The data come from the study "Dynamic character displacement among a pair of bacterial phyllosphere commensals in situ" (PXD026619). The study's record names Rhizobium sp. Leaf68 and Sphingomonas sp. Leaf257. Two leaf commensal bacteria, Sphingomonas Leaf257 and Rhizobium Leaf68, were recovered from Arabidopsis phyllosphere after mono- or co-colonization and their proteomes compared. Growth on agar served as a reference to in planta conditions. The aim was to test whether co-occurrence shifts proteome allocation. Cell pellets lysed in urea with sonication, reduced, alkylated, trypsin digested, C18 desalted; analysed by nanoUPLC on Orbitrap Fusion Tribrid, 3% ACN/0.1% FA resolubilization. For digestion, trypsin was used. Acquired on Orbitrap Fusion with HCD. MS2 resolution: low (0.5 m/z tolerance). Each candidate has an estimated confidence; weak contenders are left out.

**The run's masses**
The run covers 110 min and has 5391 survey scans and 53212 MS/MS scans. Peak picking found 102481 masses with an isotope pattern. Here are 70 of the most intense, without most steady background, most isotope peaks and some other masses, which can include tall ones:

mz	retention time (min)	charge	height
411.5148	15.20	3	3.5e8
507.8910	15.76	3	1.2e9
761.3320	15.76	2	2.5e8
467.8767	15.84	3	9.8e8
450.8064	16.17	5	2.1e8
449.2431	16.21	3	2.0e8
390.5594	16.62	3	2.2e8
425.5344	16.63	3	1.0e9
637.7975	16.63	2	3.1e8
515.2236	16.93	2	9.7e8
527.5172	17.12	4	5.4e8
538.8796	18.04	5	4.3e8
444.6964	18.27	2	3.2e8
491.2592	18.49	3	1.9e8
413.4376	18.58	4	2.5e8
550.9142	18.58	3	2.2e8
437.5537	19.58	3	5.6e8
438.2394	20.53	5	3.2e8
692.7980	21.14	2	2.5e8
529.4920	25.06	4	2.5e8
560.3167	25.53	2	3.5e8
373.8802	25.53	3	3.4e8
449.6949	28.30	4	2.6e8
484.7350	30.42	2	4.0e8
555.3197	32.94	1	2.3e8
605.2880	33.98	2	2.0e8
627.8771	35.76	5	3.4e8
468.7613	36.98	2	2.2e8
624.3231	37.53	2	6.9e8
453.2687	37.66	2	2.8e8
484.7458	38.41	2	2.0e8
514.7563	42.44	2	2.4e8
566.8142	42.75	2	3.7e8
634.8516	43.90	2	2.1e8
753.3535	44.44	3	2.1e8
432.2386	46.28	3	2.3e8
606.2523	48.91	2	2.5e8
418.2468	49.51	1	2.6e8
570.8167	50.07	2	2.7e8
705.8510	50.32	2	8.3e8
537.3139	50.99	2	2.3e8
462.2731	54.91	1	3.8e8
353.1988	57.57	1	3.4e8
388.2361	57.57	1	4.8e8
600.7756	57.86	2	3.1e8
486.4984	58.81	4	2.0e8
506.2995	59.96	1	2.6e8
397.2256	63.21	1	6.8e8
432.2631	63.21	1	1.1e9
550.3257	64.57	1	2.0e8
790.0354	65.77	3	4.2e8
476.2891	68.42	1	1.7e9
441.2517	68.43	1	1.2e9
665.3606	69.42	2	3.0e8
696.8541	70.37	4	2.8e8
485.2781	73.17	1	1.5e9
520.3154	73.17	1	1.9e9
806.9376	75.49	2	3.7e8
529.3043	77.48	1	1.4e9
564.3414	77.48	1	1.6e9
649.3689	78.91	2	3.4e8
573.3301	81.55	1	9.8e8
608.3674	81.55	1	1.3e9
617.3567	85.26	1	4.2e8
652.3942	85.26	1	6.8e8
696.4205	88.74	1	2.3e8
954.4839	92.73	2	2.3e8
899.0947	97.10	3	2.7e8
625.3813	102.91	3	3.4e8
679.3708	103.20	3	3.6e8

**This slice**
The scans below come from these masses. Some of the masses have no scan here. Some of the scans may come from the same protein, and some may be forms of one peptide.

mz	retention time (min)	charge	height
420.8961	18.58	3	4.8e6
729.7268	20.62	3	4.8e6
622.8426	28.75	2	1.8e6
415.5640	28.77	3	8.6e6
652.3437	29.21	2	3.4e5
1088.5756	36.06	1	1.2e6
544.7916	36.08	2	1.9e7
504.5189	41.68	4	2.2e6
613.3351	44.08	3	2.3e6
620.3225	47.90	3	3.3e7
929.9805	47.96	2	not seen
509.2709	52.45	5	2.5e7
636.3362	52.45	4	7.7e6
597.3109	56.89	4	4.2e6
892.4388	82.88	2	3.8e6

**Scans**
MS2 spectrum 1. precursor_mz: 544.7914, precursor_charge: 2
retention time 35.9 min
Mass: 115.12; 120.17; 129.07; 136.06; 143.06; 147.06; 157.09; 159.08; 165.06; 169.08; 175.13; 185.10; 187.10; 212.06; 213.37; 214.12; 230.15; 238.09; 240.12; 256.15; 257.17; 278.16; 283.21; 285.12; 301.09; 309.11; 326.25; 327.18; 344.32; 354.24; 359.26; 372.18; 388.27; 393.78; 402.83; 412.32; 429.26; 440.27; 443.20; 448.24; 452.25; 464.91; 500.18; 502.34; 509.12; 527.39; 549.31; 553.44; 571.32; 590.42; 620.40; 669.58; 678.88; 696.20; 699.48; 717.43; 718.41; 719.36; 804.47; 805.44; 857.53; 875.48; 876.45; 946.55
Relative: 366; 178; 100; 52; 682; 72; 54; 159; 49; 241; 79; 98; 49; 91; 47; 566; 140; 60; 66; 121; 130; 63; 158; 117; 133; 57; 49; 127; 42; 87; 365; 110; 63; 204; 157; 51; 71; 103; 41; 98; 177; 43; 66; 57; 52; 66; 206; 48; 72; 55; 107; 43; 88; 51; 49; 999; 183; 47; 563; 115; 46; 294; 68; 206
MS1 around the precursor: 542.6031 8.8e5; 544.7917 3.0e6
Labelled peaks: 147.06 y1+ +K | 278.16 y2+ +M | 448.24 y4+ +GL | 549.31 y5+ +T | 620.40 y6+ +A | 717.43 y7+ +P | 359.26 y7++ | 804.47 y8+ +S | 402.83 y8++ | 875.48 y9+ +A | 946.55 y10+ +A | 143.06 b2+ +AA | 214.12 b3+ +A | 285.12 b4+ +A | 372.18 b5+ +S | 129.07 y1-H2O+ | 699.48 y7-H2O+ | 857.53 y9-H2O+ | 354.24 b5-H2O+ | 115.12 a2+ | 257.17 a4+ | 344.32 a5+ | 718.41 y7+ M+1 | 805.44 y8+ M+1 | 876.45 y9+ M+1
Peptide matches:
* AAAASPATGLMK, high

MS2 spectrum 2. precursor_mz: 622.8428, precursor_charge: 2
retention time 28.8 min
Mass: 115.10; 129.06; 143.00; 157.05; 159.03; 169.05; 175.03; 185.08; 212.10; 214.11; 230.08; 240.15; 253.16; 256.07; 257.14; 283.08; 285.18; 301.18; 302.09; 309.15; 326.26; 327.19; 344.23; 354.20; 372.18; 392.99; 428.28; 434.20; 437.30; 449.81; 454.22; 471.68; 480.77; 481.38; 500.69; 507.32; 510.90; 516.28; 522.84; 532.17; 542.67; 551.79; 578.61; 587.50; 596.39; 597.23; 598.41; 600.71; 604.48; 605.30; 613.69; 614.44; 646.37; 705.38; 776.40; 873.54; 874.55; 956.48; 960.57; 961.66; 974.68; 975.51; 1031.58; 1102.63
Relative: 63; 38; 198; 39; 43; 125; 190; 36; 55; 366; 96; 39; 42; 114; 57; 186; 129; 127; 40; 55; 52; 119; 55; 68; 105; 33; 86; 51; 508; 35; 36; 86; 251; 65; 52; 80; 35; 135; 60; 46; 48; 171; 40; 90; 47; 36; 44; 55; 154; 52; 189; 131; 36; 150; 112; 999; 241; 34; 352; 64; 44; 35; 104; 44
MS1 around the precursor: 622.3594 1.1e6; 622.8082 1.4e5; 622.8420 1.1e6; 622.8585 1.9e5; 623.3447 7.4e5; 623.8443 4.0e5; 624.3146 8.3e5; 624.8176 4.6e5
Compared with scan 1, this peptide measures about 156.10 Da heavier. Recurring here: scan 1's b2+, b3+, b4+ and b5+. Shifted by that mass: that scan's y2+ to 434.20 (y3+ here), y4+ to 604.48 (y5+ here), y5+ to 705.38 (y6+ here), y6+ to 776.40 (y7+ here), y7+ to 873.54 (y8+ here).
Labelled peaks: 175.03 y1+ +R | 434.20 y3+ +MK | 604.48 y5+ +GL | 705.38 y6+ +T | 776.40 y7+ +A | 873.54 y8+ +P | 437.30 y8++ | 960.57 y9+ +S | 480.77 y9++ | 1031.58 y10+ +A | 516.28 y10++ | 1102.63 y11+ +A | 551.79 y11++ | 587.50 y12++ +A | 143.00 b2+ +AA | 214.11 b3+ +A | 285.18 b4+ +A | 372.18 b5+ +S | 157.05 y1-H2O+ | 428.28 y8-H2O++ | 354.20 b5-H2O+ | 115.10 a2+ | 344.23 a5+ | 613.69 p-H2O++ | 605.30 y5+ M+1 | 874.55 y8+ M+1 | 961.66 y9+ M+1
Peptide matches:
* AAAASPATGLMKR, high

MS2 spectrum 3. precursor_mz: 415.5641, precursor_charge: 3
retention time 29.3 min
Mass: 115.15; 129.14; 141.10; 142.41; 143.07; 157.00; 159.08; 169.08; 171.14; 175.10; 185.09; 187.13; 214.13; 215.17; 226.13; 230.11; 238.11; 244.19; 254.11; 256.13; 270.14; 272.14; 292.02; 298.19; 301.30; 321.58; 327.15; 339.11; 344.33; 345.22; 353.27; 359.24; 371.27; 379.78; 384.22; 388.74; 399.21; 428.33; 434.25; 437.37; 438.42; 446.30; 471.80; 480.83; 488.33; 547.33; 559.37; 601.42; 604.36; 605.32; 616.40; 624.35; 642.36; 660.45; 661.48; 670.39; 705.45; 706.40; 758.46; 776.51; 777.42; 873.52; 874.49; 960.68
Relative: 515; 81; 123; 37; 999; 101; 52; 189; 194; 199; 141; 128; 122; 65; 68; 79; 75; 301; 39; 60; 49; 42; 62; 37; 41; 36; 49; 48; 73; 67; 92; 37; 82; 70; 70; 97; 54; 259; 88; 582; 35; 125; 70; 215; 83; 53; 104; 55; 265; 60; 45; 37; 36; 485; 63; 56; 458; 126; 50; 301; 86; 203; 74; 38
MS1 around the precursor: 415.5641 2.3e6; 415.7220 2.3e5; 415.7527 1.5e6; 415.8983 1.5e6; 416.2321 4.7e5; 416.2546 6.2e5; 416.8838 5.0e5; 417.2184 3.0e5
Same neutral mass as scan 2, at another charge. Recurring here: that scan's y3+, y5+, y6+, y7+, y8+, y8++, y9+ and y9++.
Labelled peaks: 175.10 y1+ +R | 434.25 y3+ +MK | 547.33 y4+ +L | 604.36 y5+ +G | 705.45 y6+ +T | 353.27 y6++ | 776.51 y7+ +A | 388.74 y7++ | 873.52 y8+ +P | 437.37 y8++ | 960.68 y9+ +S | 480.83 y9++ | 143.07 b2+ +AA | 214.13 b3+ +A | 758.46 y7-H2O+ | 428.33 y8-H2O++ | 226.13 b6-H2O++ | 115.15 a2+ | 605.32 y5+ M+1 | 706.40 y6+ M+1 | 777.42 y7+ M+1 | 874.49 y8+ M+1
Peptide matches:
* AAAASPATGLMKR, high

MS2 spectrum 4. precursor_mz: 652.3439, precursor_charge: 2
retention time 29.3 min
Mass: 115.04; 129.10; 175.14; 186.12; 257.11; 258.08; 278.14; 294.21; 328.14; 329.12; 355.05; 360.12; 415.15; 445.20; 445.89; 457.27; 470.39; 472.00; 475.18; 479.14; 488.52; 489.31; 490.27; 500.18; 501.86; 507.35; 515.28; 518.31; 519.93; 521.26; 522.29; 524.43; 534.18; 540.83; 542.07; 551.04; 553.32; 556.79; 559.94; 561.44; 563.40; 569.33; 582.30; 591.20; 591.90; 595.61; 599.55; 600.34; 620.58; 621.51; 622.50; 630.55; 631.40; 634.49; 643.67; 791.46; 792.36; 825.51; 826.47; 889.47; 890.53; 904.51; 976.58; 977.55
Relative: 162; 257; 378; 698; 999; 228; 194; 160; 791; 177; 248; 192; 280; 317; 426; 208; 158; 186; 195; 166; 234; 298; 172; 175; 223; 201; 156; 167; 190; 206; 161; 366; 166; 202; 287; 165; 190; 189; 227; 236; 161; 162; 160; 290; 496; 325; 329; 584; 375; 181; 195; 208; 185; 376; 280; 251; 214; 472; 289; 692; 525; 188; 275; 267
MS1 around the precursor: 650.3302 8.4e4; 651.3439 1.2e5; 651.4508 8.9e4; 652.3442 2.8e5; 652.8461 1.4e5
Labelled peaks: 175.14 y1+ +R | 563.40 y4+ +LM[+15.9949]K | 889.47 y8+ | 445.20 y8++ | 976.58 y9+ +S | 524.43 y10++ +A | 559.94 y11++ +A | 595.61 y12++ +A | 115.04 b1+ +[+43.0058]-A | 186.12 b2+ +A | 257.11 b3+ +A | 328.14 b4+ +A | 415.15 b5+ +S
Peptide matches:
* [+43.0058]-AAAASPATGLM[+15.9949]KR, fairly high

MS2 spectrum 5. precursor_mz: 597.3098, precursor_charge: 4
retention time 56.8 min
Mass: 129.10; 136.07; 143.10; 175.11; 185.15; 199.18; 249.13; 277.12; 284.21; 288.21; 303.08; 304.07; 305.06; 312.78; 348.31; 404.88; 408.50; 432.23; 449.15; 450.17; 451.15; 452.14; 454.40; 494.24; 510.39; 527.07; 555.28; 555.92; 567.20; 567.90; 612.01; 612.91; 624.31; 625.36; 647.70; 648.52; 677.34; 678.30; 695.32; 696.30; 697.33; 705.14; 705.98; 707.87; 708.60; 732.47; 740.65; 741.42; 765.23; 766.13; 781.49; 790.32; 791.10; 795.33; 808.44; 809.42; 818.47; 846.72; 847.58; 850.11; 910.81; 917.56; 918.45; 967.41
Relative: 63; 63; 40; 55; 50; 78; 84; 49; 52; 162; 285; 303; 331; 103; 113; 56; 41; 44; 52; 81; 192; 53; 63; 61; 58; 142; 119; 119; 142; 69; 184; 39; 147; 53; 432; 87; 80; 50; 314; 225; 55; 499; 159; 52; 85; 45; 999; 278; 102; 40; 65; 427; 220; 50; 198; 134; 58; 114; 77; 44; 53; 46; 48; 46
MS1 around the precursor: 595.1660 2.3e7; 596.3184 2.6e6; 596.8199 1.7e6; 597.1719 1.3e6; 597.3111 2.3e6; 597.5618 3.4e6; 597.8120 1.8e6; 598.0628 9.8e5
Labelled peaks: 175.11 y1+ +R | 288.21 y2+ +I | 555.28 y9++ | 612.01 y10++ +L | 647.70 y11++ +A | 705.14 y12++ +D | 740.65 y13++ +A | 846.72 y15++ +LV | 567.20 b5+ | 284.21 b5++ | 624.31 b6+ +G | 312.78 b6++ | 695.32 b7+ +A | 348.31 b7++ | 808.44 b8+ +L | 404.88 b8++ | 454.40 b9++ +V | 677.34 b7-H2O+ | 527.07 y14+++ or y8++ | 790.32 y14++ or b8-H2O+ | 625.36 b6+ M+1
Peptide matches:
* HTAEQGALVADALGHNVREEIR, high

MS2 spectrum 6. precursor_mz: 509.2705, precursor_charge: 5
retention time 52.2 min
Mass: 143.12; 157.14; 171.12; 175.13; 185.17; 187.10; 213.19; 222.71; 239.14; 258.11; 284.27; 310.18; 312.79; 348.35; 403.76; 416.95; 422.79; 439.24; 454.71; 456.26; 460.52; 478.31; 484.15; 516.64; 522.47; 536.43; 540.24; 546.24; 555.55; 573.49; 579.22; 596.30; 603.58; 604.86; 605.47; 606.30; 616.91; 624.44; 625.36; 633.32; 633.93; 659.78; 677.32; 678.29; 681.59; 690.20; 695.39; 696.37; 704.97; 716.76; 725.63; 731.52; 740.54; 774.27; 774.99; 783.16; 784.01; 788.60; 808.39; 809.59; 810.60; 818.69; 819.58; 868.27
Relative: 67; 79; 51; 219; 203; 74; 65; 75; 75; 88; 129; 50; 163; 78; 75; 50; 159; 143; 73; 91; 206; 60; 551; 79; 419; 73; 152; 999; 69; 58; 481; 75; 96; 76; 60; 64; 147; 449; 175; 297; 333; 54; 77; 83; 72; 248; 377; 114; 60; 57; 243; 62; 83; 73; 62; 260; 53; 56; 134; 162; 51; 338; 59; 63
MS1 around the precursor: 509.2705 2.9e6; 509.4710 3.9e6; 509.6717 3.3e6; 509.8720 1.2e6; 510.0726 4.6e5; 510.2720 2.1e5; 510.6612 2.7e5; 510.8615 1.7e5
Compared with scan 5, the neutral mass is about 156.11 Da heavier. Shared peaks include scan 5's b5++, b6+, b6++, b7+, b7++, b8+ and y1+. Moved by the same mass, divided by the ion's charge: scan 5's y9++ to 633.32 (y10++ here), y10++ to 690.20 (y11++ here), y11++ to 725.63 (y12++ here), y12++ to 783.16 (y13++ here), y13++ to 818.69 (y14++ here).
Labelled peaks: 175.13 y1+ +R | 222.71 y3++ +IR | 536.43 y8++ | 604.86 y9++ +H | 633.32 y10++ +G | 690.20 y11++ +L | 460.52 y11+++ | 725.63 y12++ +A | 484.15 y12+++ | 783.16 y13++ +D | 522.47 y13+++ | 818.69 y14++ +A | 546.24 y14+++ | 579.22 y15+++ +V | 616.91 y16+++ +L | 239.14 b2+ +HT | 310.18 b3+ +A | 439.24 b4+ +E | 284.27 b5++ +Q | 624.44 b6+ +G | 312.79 b6++ | 695.39 b7+ +A | 348.35 b7++ | 808.39 b8+ +L | 157.14 y1-H2O+ | 809.59 y14-H2O++ | 606.30 b6-H2O+ | 677.32 b7-H2O+ | 678.29 b7-NH3+ | 625.36 b6+ M+1 | 696.37 b7+ M+1
Peptide matches:
* HTAEQGALVADALGHNVREEIRR, high

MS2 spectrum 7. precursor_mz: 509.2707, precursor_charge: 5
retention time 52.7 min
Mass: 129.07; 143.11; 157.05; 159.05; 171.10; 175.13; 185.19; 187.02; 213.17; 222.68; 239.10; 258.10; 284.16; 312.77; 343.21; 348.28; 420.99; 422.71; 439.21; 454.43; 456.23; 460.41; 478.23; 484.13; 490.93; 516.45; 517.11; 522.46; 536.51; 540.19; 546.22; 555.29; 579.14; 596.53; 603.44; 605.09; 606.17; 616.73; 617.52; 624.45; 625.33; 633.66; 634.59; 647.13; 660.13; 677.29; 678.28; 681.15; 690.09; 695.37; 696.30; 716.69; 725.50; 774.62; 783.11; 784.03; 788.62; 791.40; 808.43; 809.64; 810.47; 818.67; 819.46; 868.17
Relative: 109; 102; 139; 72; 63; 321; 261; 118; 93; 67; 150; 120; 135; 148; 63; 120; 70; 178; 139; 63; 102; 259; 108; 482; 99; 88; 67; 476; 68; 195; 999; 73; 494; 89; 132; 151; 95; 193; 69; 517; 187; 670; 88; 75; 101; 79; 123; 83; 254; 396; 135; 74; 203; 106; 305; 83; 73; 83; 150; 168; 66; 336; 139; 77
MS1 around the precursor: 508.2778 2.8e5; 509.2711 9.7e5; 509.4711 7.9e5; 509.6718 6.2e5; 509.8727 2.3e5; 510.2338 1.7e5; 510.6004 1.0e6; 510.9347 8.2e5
The same precursor as scan 6 and at about the same time. The peaks in common include scan 6's y11++, y12++, y12+++, y13++, y13+++, y14++, y14+++ and y15+++.
Labelled peaks: 175.13 y1+ +R | 222.68 y3++ +IR | 536.51 y8++ | 605.09 y9++ +H | 633.66 y10++ +G | 690.09 y11++ +L | 725.50 y12++ +A | 484.13 y12+++ | 783.11 y13++ +D | 522.46 y13+++ | 818.67 y14++ +A | 546.22 y14+++ | 868.17 y15++ +V | 579.14 y15+++ | 239.10 b2+ +HT | 439.21 b4+ +AE | 284.16 b5++ +Q | 312.77 b6++ +G | 695.37 b7+ +A | 348.28 b7++ | 808.43 b8+ +L | 555.29 y4-H2O+ | 809.64 y14-H2O++ | 677.29 b7-H2O+ | 678.28 b7-NH3+ | 791.40 b8-NH3+ | 696.30 b7+ M+1
Peptide matches:
* HTAEQGALVADALGHNVREEIRR, high

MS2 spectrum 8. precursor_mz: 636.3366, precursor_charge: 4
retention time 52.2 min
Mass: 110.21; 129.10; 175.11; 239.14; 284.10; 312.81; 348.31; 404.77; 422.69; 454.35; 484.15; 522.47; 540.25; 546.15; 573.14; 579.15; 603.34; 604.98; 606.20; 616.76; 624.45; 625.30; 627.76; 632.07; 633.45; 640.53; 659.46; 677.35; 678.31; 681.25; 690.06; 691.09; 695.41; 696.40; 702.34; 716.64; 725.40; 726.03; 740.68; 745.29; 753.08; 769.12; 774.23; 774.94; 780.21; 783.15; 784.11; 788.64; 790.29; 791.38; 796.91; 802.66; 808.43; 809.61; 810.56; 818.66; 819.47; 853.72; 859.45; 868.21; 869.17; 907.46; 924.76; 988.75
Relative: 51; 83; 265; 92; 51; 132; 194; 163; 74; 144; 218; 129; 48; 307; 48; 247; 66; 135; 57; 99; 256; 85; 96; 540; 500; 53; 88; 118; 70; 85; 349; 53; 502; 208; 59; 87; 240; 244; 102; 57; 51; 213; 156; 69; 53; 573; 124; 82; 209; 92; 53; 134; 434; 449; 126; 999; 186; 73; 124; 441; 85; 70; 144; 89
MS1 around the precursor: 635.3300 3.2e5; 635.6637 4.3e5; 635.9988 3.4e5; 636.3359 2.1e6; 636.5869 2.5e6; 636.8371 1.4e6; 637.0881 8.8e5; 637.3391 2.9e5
The same neutral mass as scan 7, at another charge and at about the same time. Recurring here: scan 7's y12++, y12+++, y13++, y13+++, y14++, y14+++, y15++ and y15+++.
Labelled peaks: 175.11 y1+ +R | 604.98 y9++ | 633.45 y10++ +G | 690.06 y11++ +L | 725.40 y12++ +A | 484.15 y12+++ | 783.15 y13++ +D | 522.47 y13+++ | 818.66 y14++ +A | 546.15 y14+++ | 868.21 y15++ +V | 579.15 y15+++ | 924.76 y16++ +L | 640.53 y17+++ +A | 988.75 y18++ +G | 745.29 y20+++ +EQ | 769.12 y21+++ +A | 802.66 y22+++ +T | 239.14 b2+ +HT | 284.10 b5++ +AEQ | 624.45 b6+ +G | 312.81 b6++ | 695.41 b7+ +A | 348.31 b7++ | 808.43 b8+ +L | 404.77 b8++ | 907.46 b9+ +V | 716.64 y12-H2O++ | 809.61 y14-H2O++ | 677.35 b7-H2O+ | 790.29 b22+++ or b8-H2O+ | 632.07 p-H2O++++ | 625.30 b6+ M+1 | 696.40 b7+ M+1
Peptide matches:
* HTAEQGALVADALGHNVREEIRR, high

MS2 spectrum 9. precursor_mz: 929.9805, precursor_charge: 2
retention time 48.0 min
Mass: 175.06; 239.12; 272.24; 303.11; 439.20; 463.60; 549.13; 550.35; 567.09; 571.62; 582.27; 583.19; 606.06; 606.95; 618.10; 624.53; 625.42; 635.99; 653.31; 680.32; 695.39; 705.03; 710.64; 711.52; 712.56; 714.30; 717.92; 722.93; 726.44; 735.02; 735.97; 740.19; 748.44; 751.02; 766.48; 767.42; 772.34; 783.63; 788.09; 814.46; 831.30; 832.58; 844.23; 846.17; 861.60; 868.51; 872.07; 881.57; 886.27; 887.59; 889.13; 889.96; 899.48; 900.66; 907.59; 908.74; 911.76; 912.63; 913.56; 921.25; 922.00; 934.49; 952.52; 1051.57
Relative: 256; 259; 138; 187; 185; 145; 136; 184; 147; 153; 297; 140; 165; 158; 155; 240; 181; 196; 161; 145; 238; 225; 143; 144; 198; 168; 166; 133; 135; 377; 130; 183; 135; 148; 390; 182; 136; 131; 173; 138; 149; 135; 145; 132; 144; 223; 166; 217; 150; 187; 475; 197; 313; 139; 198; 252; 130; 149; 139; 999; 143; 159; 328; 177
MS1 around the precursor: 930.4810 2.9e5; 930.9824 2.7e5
Against scan 6, this peptide measures about 683.37 Da lighter. Recurring here: scan 6's b2+, b4+ and y1+.
Labelled peaks: 175.06 y1+ +R | 582.27 y5+ | 766.48 y7+ +AL | 881.57 y8+ +D | 952.52 y9+ +A | 1051.57 y10+ +V | 861.60 y17++ | 239.12 b2+ +HT | 439.20 b4+ +AE | 567.09 b5+ +Q | 907.59 b9+ | 748.44 y7-H2O+ | 934.49 y9-H2O+ | 549.13 b5-H2O+ | 550.35 b5-NH3+ | 695.39 y6+ or b7+ | 921.25 p-H2O++ | 583.19 y5+ M+1 | 767.42 y7+ M+1
Peptide matches:
* HTAEQGALVADALGHNVR, high

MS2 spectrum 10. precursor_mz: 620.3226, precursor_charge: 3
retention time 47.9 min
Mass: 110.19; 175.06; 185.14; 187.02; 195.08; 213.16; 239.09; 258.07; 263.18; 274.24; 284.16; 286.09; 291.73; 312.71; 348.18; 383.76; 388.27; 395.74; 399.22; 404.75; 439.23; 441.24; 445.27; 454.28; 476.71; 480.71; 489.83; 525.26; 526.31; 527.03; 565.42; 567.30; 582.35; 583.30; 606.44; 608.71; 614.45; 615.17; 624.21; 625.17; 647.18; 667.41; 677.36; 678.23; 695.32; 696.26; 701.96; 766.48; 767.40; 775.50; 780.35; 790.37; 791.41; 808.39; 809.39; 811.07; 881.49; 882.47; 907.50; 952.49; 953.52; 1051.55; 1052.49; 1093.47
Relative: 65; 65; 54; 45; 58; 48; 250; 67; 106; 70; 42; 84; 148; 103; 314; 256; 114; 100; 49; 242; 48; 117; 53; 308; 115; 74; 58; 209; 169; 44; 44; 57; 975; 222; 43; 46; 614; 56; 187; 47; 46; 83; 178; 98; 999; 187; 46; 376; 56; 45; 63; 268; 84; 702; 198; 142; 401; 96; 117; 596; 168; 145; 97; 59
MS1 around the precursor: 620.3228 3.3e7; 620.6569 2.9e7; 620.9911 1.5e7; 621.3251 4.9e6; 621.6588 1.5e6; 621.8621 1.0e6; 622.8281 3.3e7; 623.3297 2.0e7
The same neutral mass as scan 9, at another charge and at about the same time. Shared peaks include that scan's b5+, b9+, y1+, y5+, y7+, y8+, y9+ and y10+.
Labelled peaks: 175.06 y1+ +R | 274.24 y2+ +V | 388.27 y3+ +N | 525.26 y4+ +H | 263.18 y4++ | 582.35 y5+ +G | 291.73 y5++ | 766.48 y7+ +AL | 383.76 y7++ | 881.49 y8+ +D | 441.24 y8++ | 952.49 y9+ +A | 476.71 y9++ | 1051.55 y10+ +V | 775.50 y15++ | 811.07 y16++ +A | 239.09 b2+ +HT | 439.23 b4+ +AE | 567.30 b5+ +Q | 284.16 b5++ | 624.21 b6+ +G | 312.71 b6++ | 808.39 b8+ +AL | 404.75 b8++ | 907.50 b9+ +V | 454.28 b9++ | 489.83 b10++ +A | 1093.47 b11+ +D | 701.96 y14-H2O++ | 790.37 b8-H2O+ | 445.27 b9-H2O++ | 480.71 b10-H2O++ | 780.35 a8+ | 348.18 b7++ or y6++ | 677.36 y6-H2O+ or b7-H2O+ | 695.32 b7+ or y6+ | 614.45 p-H2O+++ | 583.30 y5+ M+1 | 625.17 b6+ M+1 | 767.40 y7+ M+1 | 809.39 b8+ M+1 | 882.47 y8+ M+1 | 953.52 y9+ M+1 | 1052.49 y10+ M+1
Peptide matches:
* HTAEQGALVADALGHNVR, high

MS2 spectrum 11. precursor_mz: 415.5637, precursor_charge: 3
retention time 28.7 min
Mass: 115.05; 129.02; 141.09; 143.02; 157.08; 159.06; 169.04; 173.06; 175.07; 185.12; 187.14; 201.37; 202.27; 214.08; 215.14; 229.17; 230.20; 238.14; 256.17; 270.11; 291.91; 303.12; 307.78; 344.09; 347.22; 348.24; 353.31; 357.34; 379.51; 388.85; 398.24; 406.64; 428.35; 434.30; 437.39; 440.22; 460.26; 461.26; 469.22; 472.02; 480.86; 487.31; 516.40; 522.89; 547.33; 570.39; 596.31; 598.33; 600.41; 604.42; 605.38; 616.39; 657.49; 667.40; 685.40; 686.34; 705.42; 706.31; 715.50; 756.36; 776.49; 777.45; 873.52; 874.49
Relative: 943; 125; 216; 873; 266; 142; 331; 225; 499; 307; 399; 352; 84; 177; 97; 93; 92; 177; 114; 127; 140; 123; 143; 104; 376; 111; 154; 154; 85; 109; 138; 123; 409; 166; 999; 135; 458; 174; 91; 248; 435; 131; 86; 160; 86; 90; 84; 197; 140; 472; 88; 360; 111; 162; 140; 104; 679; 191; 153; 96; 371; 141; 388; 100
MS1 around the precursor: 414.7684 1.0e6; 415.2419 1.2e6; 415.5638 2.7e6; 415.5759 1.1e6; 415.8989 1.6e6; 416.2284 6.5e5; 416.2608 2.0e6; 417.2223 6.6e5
The same precursor as scan 3. The peaks in common include scan 3's y5+, y6+, y6++, y7+, y7++, y8+, y8++ and y9++.
Labelled peaks: 175.07 y1+ +R | 434.30 y3+ +MK | 547.33 y4+ +L | 604.42 y5+ +G | 705.42 y6+ +T | 353.31 y6++ | 776.49 y7+ +A | 388.85 y7++ | 873.52 y8+ +P | 437.39 y8++ | 480.86 y9++ +S | 516.40 y10++ +A | 143.02 b2+ +AA | 214.08 b3+ +A | 469.22 b6+ +ASP | 157.08 y1-H2O+ | 115.05 a2+ | 472.02 b11++ or y9-H2O++ | 605.38 y5+ M+1 | 706.31 y6+ M+1 | 777.45 y7+ M+1 | 874.49 y8+ M+1
Peptide matches:
* AAAASPATGLMKR, high

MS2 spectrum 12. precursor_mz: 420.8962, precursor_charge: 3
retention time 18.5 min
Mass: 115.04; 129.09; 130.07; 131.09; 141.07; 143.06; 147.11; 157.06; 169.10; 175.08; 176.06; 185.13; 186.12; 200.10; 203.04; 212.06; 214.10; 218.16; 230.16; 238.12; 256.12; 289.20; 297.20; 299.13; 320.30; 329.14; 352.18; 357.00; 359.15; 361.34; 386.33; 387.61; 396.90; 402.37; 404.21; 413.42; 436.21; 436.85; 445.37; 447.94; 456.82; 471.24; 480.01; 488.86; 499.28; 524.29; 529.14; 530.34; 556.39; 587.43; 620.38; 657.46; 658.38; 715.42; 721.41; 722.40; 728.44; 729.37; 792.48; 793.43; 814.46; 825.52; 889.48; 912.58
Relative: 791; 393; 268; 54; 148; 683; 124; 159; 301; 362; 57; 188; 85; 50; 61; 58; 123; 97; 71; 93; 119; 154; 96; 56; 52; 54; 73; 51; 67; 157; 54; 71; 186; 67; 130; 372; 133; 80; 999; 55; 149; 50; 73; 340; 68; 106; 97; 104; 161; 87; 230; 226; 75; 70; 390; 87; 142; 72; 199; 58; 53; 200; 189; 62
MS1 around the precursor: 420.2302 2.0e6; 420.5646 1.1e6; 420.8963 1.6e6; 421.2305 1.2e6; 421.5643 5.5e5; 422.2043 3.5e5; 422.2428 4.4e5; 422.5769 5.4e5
Relative to scan 2, this peptide measures about 16.00 Da heavier. The peaks in common include that scan's b2+, b3+ and y1+. Moved by the same mass, divided by the ion's charge: scan 2's y5+ to 620.38, y6+ to 721.41, y7+ to 792.48, y8+ to 889.48, y8++ to 445.37.
Labelled peaks: 175.08 y1+ +R | 620.38 y5+ | 721.41 y6+ +T | 361.34 y6++ | 792.48 y7+ +A | 396.90 y7++ | 889.48 y8+ +P | 445.37 y8++ | 297.20 y8+++ | 488.86 y9++ +S | 524.29 y10++ +A | 143.06 b2+ +AA | 214.10 b3+ +A | 157.06 y1-H2O+ | 352.18 y6-H2O++ | 436.21 y8-H2O++ | 115.04 a2+ | 722.40 y6+ M+1
Peptide matches:
* AAAASPATGLM[+15.9949]KR, high

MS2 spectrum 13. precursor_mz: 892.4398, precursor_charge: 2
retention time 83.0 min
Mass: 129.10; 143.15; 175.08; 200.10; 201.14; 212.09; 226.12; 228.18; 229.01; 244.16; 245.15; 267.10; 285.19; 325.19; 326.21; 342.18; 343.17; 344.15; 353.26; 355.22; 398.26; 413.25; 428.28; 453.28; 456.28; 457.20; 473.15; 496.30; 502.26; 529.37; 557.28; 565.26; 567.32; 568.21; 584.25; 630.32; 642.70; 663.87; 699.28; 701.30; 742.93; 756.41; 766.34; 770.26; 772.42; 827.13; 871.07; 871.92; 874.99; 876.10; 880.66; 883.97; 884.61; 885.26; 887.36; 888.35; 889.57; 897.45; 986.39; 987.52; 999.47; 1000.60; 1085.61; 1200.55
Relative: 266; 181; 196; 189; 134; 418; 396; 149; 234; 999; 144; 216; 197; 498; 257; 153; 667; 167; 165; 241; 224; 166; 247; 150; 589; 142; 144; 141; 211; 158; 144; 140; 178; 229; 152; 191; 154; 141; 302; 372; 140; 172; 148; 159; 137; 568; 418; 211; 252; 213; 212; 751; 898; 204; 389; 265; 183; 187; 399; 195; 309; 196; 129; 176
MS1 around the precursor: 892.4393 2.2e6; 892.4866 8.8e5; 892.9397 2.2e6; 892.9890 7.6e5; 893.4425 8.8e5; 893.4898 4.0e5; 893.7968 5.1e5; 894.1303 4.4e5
Labelled peaks: 244.16 y2+ +PK | 502.26 y4+ +EE | 630.32 y5+ +Q | 701.30 y6+ +A | 887.36 y7+ +W | 986.39 y8+ +V | 1085.61 y9+ +V | 1200.55 y10+ +D | 827.13 y14++ | 229.01 b2+ +MP | 343.17 b3+ +N | 456.28 b4+ +L | 584.25 b5+ +Q | 699.28 b6+ +D | 897.45 b8+ +VV | 129.10 y1-H2O+ | 226.12 y2-H2O+ | 325.19 b3-H2O+ | 567.32 b5-NH3+ | 428.28 a4+ | 457.20 b4+ M+1 | 888.35 y7+ M+1 | 987.52 y8+ M+1
Peptide matches:
* MPNLQDVVWAQEEPK, high

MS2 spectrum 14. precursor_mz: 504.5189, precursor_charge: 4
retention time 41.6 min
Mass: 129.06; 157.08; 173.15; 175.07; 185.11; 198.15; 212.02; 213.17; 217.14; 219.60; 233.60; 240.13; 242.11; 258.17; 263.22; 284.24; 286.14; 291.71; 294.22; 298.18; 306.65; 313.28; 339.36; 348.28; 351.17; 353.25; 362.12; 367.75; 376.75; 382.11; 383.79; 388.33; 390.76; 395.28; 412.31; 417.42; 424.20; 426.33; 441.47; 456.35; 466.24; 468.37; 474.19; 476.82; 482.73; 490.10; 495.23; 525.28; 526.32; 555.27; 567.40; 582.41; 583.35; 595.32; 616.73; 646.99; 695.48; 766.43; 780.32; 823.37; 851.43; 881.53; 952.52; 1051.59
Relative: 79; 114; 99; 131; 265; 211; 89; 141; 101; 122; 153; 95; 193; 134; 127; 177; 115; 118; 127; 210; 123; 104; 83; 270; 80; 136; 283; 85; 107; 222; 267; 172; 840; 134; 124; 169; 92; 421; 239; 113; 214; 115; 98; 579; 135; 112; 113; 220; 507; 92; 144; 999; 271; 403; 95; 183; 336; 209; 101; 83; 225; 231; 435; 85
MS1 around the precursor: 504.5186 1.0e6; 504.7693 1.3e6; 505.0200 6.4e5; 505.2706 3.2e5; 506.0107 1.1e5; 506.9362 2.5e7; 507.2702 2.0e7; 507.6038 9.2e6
Against scan 9, the neutral mass is about 156.10 Da heavier. Recurring here: scan 9's y1+, y5+, y7+, y8+, y9+ and y10+. Moved by the same mass: scan 9's b2+ to 395.28 (b3+ here), b4+ to 595.32 (b5+ here).
Labelled peaks: 175.07 y1+ +R | 388.33 y3+ +NV | 525.28 y4+ +H | 263.22 y4++ | 582.41 y5+ +G | 291.71 y5++ | 695.48 y6+ +L | 348.28 y6++ | 766.43 y7+ +A | 383.79 y7++ | 881.53 y8+ +D | 952.52 y9+ +A | 476.82 y9++ | 1051.59 y10+ +V | 526.32 y10++ | 351.17 y10+++ | 646.99 y13++ +GAL | 294.22 b2+ +RH | 395.28 b3+ +T | 198.15 b3++ | 466.24 b4+ +A | 595.32 b5+ +E | 298.18 b5++ | 780.32 b7+ +QG | 390.76 b7++ | 851.43 b8+ +A | 426.33 b8++ | 482.73 b9++ +L | 157.08 y1-H2O+ | 129.06 a1+ | 583.35 y5+ M+1
Peptide matches:
* RHTAEQGALVADALGHNVR, high

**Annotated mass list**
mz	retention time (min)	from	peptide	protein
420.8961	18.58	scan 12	AAAASPATGLM[+15.9949]KR	2-oxoglutarate dehydrogenase E1 component (A0ABU5LM14)
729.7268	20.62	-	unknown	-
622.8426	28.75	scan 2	AAAASPATGLMKR	2-oxoglutarate dehydrogenase E1 component (A0ABU5LM14)
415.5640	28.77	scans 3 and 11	AAAASPATGLMKR	2-oxoglutarate dehydrogenase E1 component (A0ABU5LM14)
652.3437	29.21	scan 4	[+43.0058]-AAAASPATGLM[+15.9949]KR	2-oxoglutarate dehydrogenase E1 component (A0ABU5LM14)
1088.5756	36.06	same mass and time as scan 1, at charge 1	AAAASPATGLMK	2-oxoglutarate dehydrogenase E1 component (A0ABU5LM14)
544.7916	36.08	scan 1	AAAASPATGLMK	2-oxoglutarate dehydrogenase E1 component (A0ABU5LM14)
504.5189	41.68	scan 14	RHTAEQGALVADALGHNVR	2-oxoglutarate dehydrogenase E1 component (A0ABU5LM14)
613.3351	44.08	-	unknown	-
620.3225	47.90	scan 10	HTAEQGALVADALGHNVR	2-oxoglutarate dehydrogenase E1 component (A0ABU5LM14)
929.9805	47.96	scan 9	HTAEQGALVADALGHNVR	2-oxoglutarate dehydrogenase E1 component (A0ABU5LM14)
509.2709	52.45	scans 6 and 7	HTAEQGALVADALGHNVREEIRR	2-oxoglutarate dehydrogenase E1 component (A0ABU5LM14)
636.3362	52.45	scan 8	HTAEQGALVADALGHNVREEIRR	2-oxoglutarate dehydrogenase E1 component (A0ABU5LM14)
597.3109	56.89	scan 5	HTAEQGALVADALGHNVREEIR	2-oxoglutarate dehydrogenase E1 component (A0ABU5LM14)
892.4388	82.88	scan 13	MPNLQDVVWAQEEPK	2-oxoglutarate dehydrogenase E1 component (A0ABU5LM14)

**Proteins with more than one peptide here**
- Scans 1, 2, 3, 4, 5, 6, 7, 8, 9, 10, 11, 12, 13 and 14: 7 peptides of 2-oxoglutarate dehydrogenase E1 component (N4G62_02840, A0ABU5LM14, Sphingomonas sanguinis). These scans cover residues 893-907 and 939-974 of its 992 residues.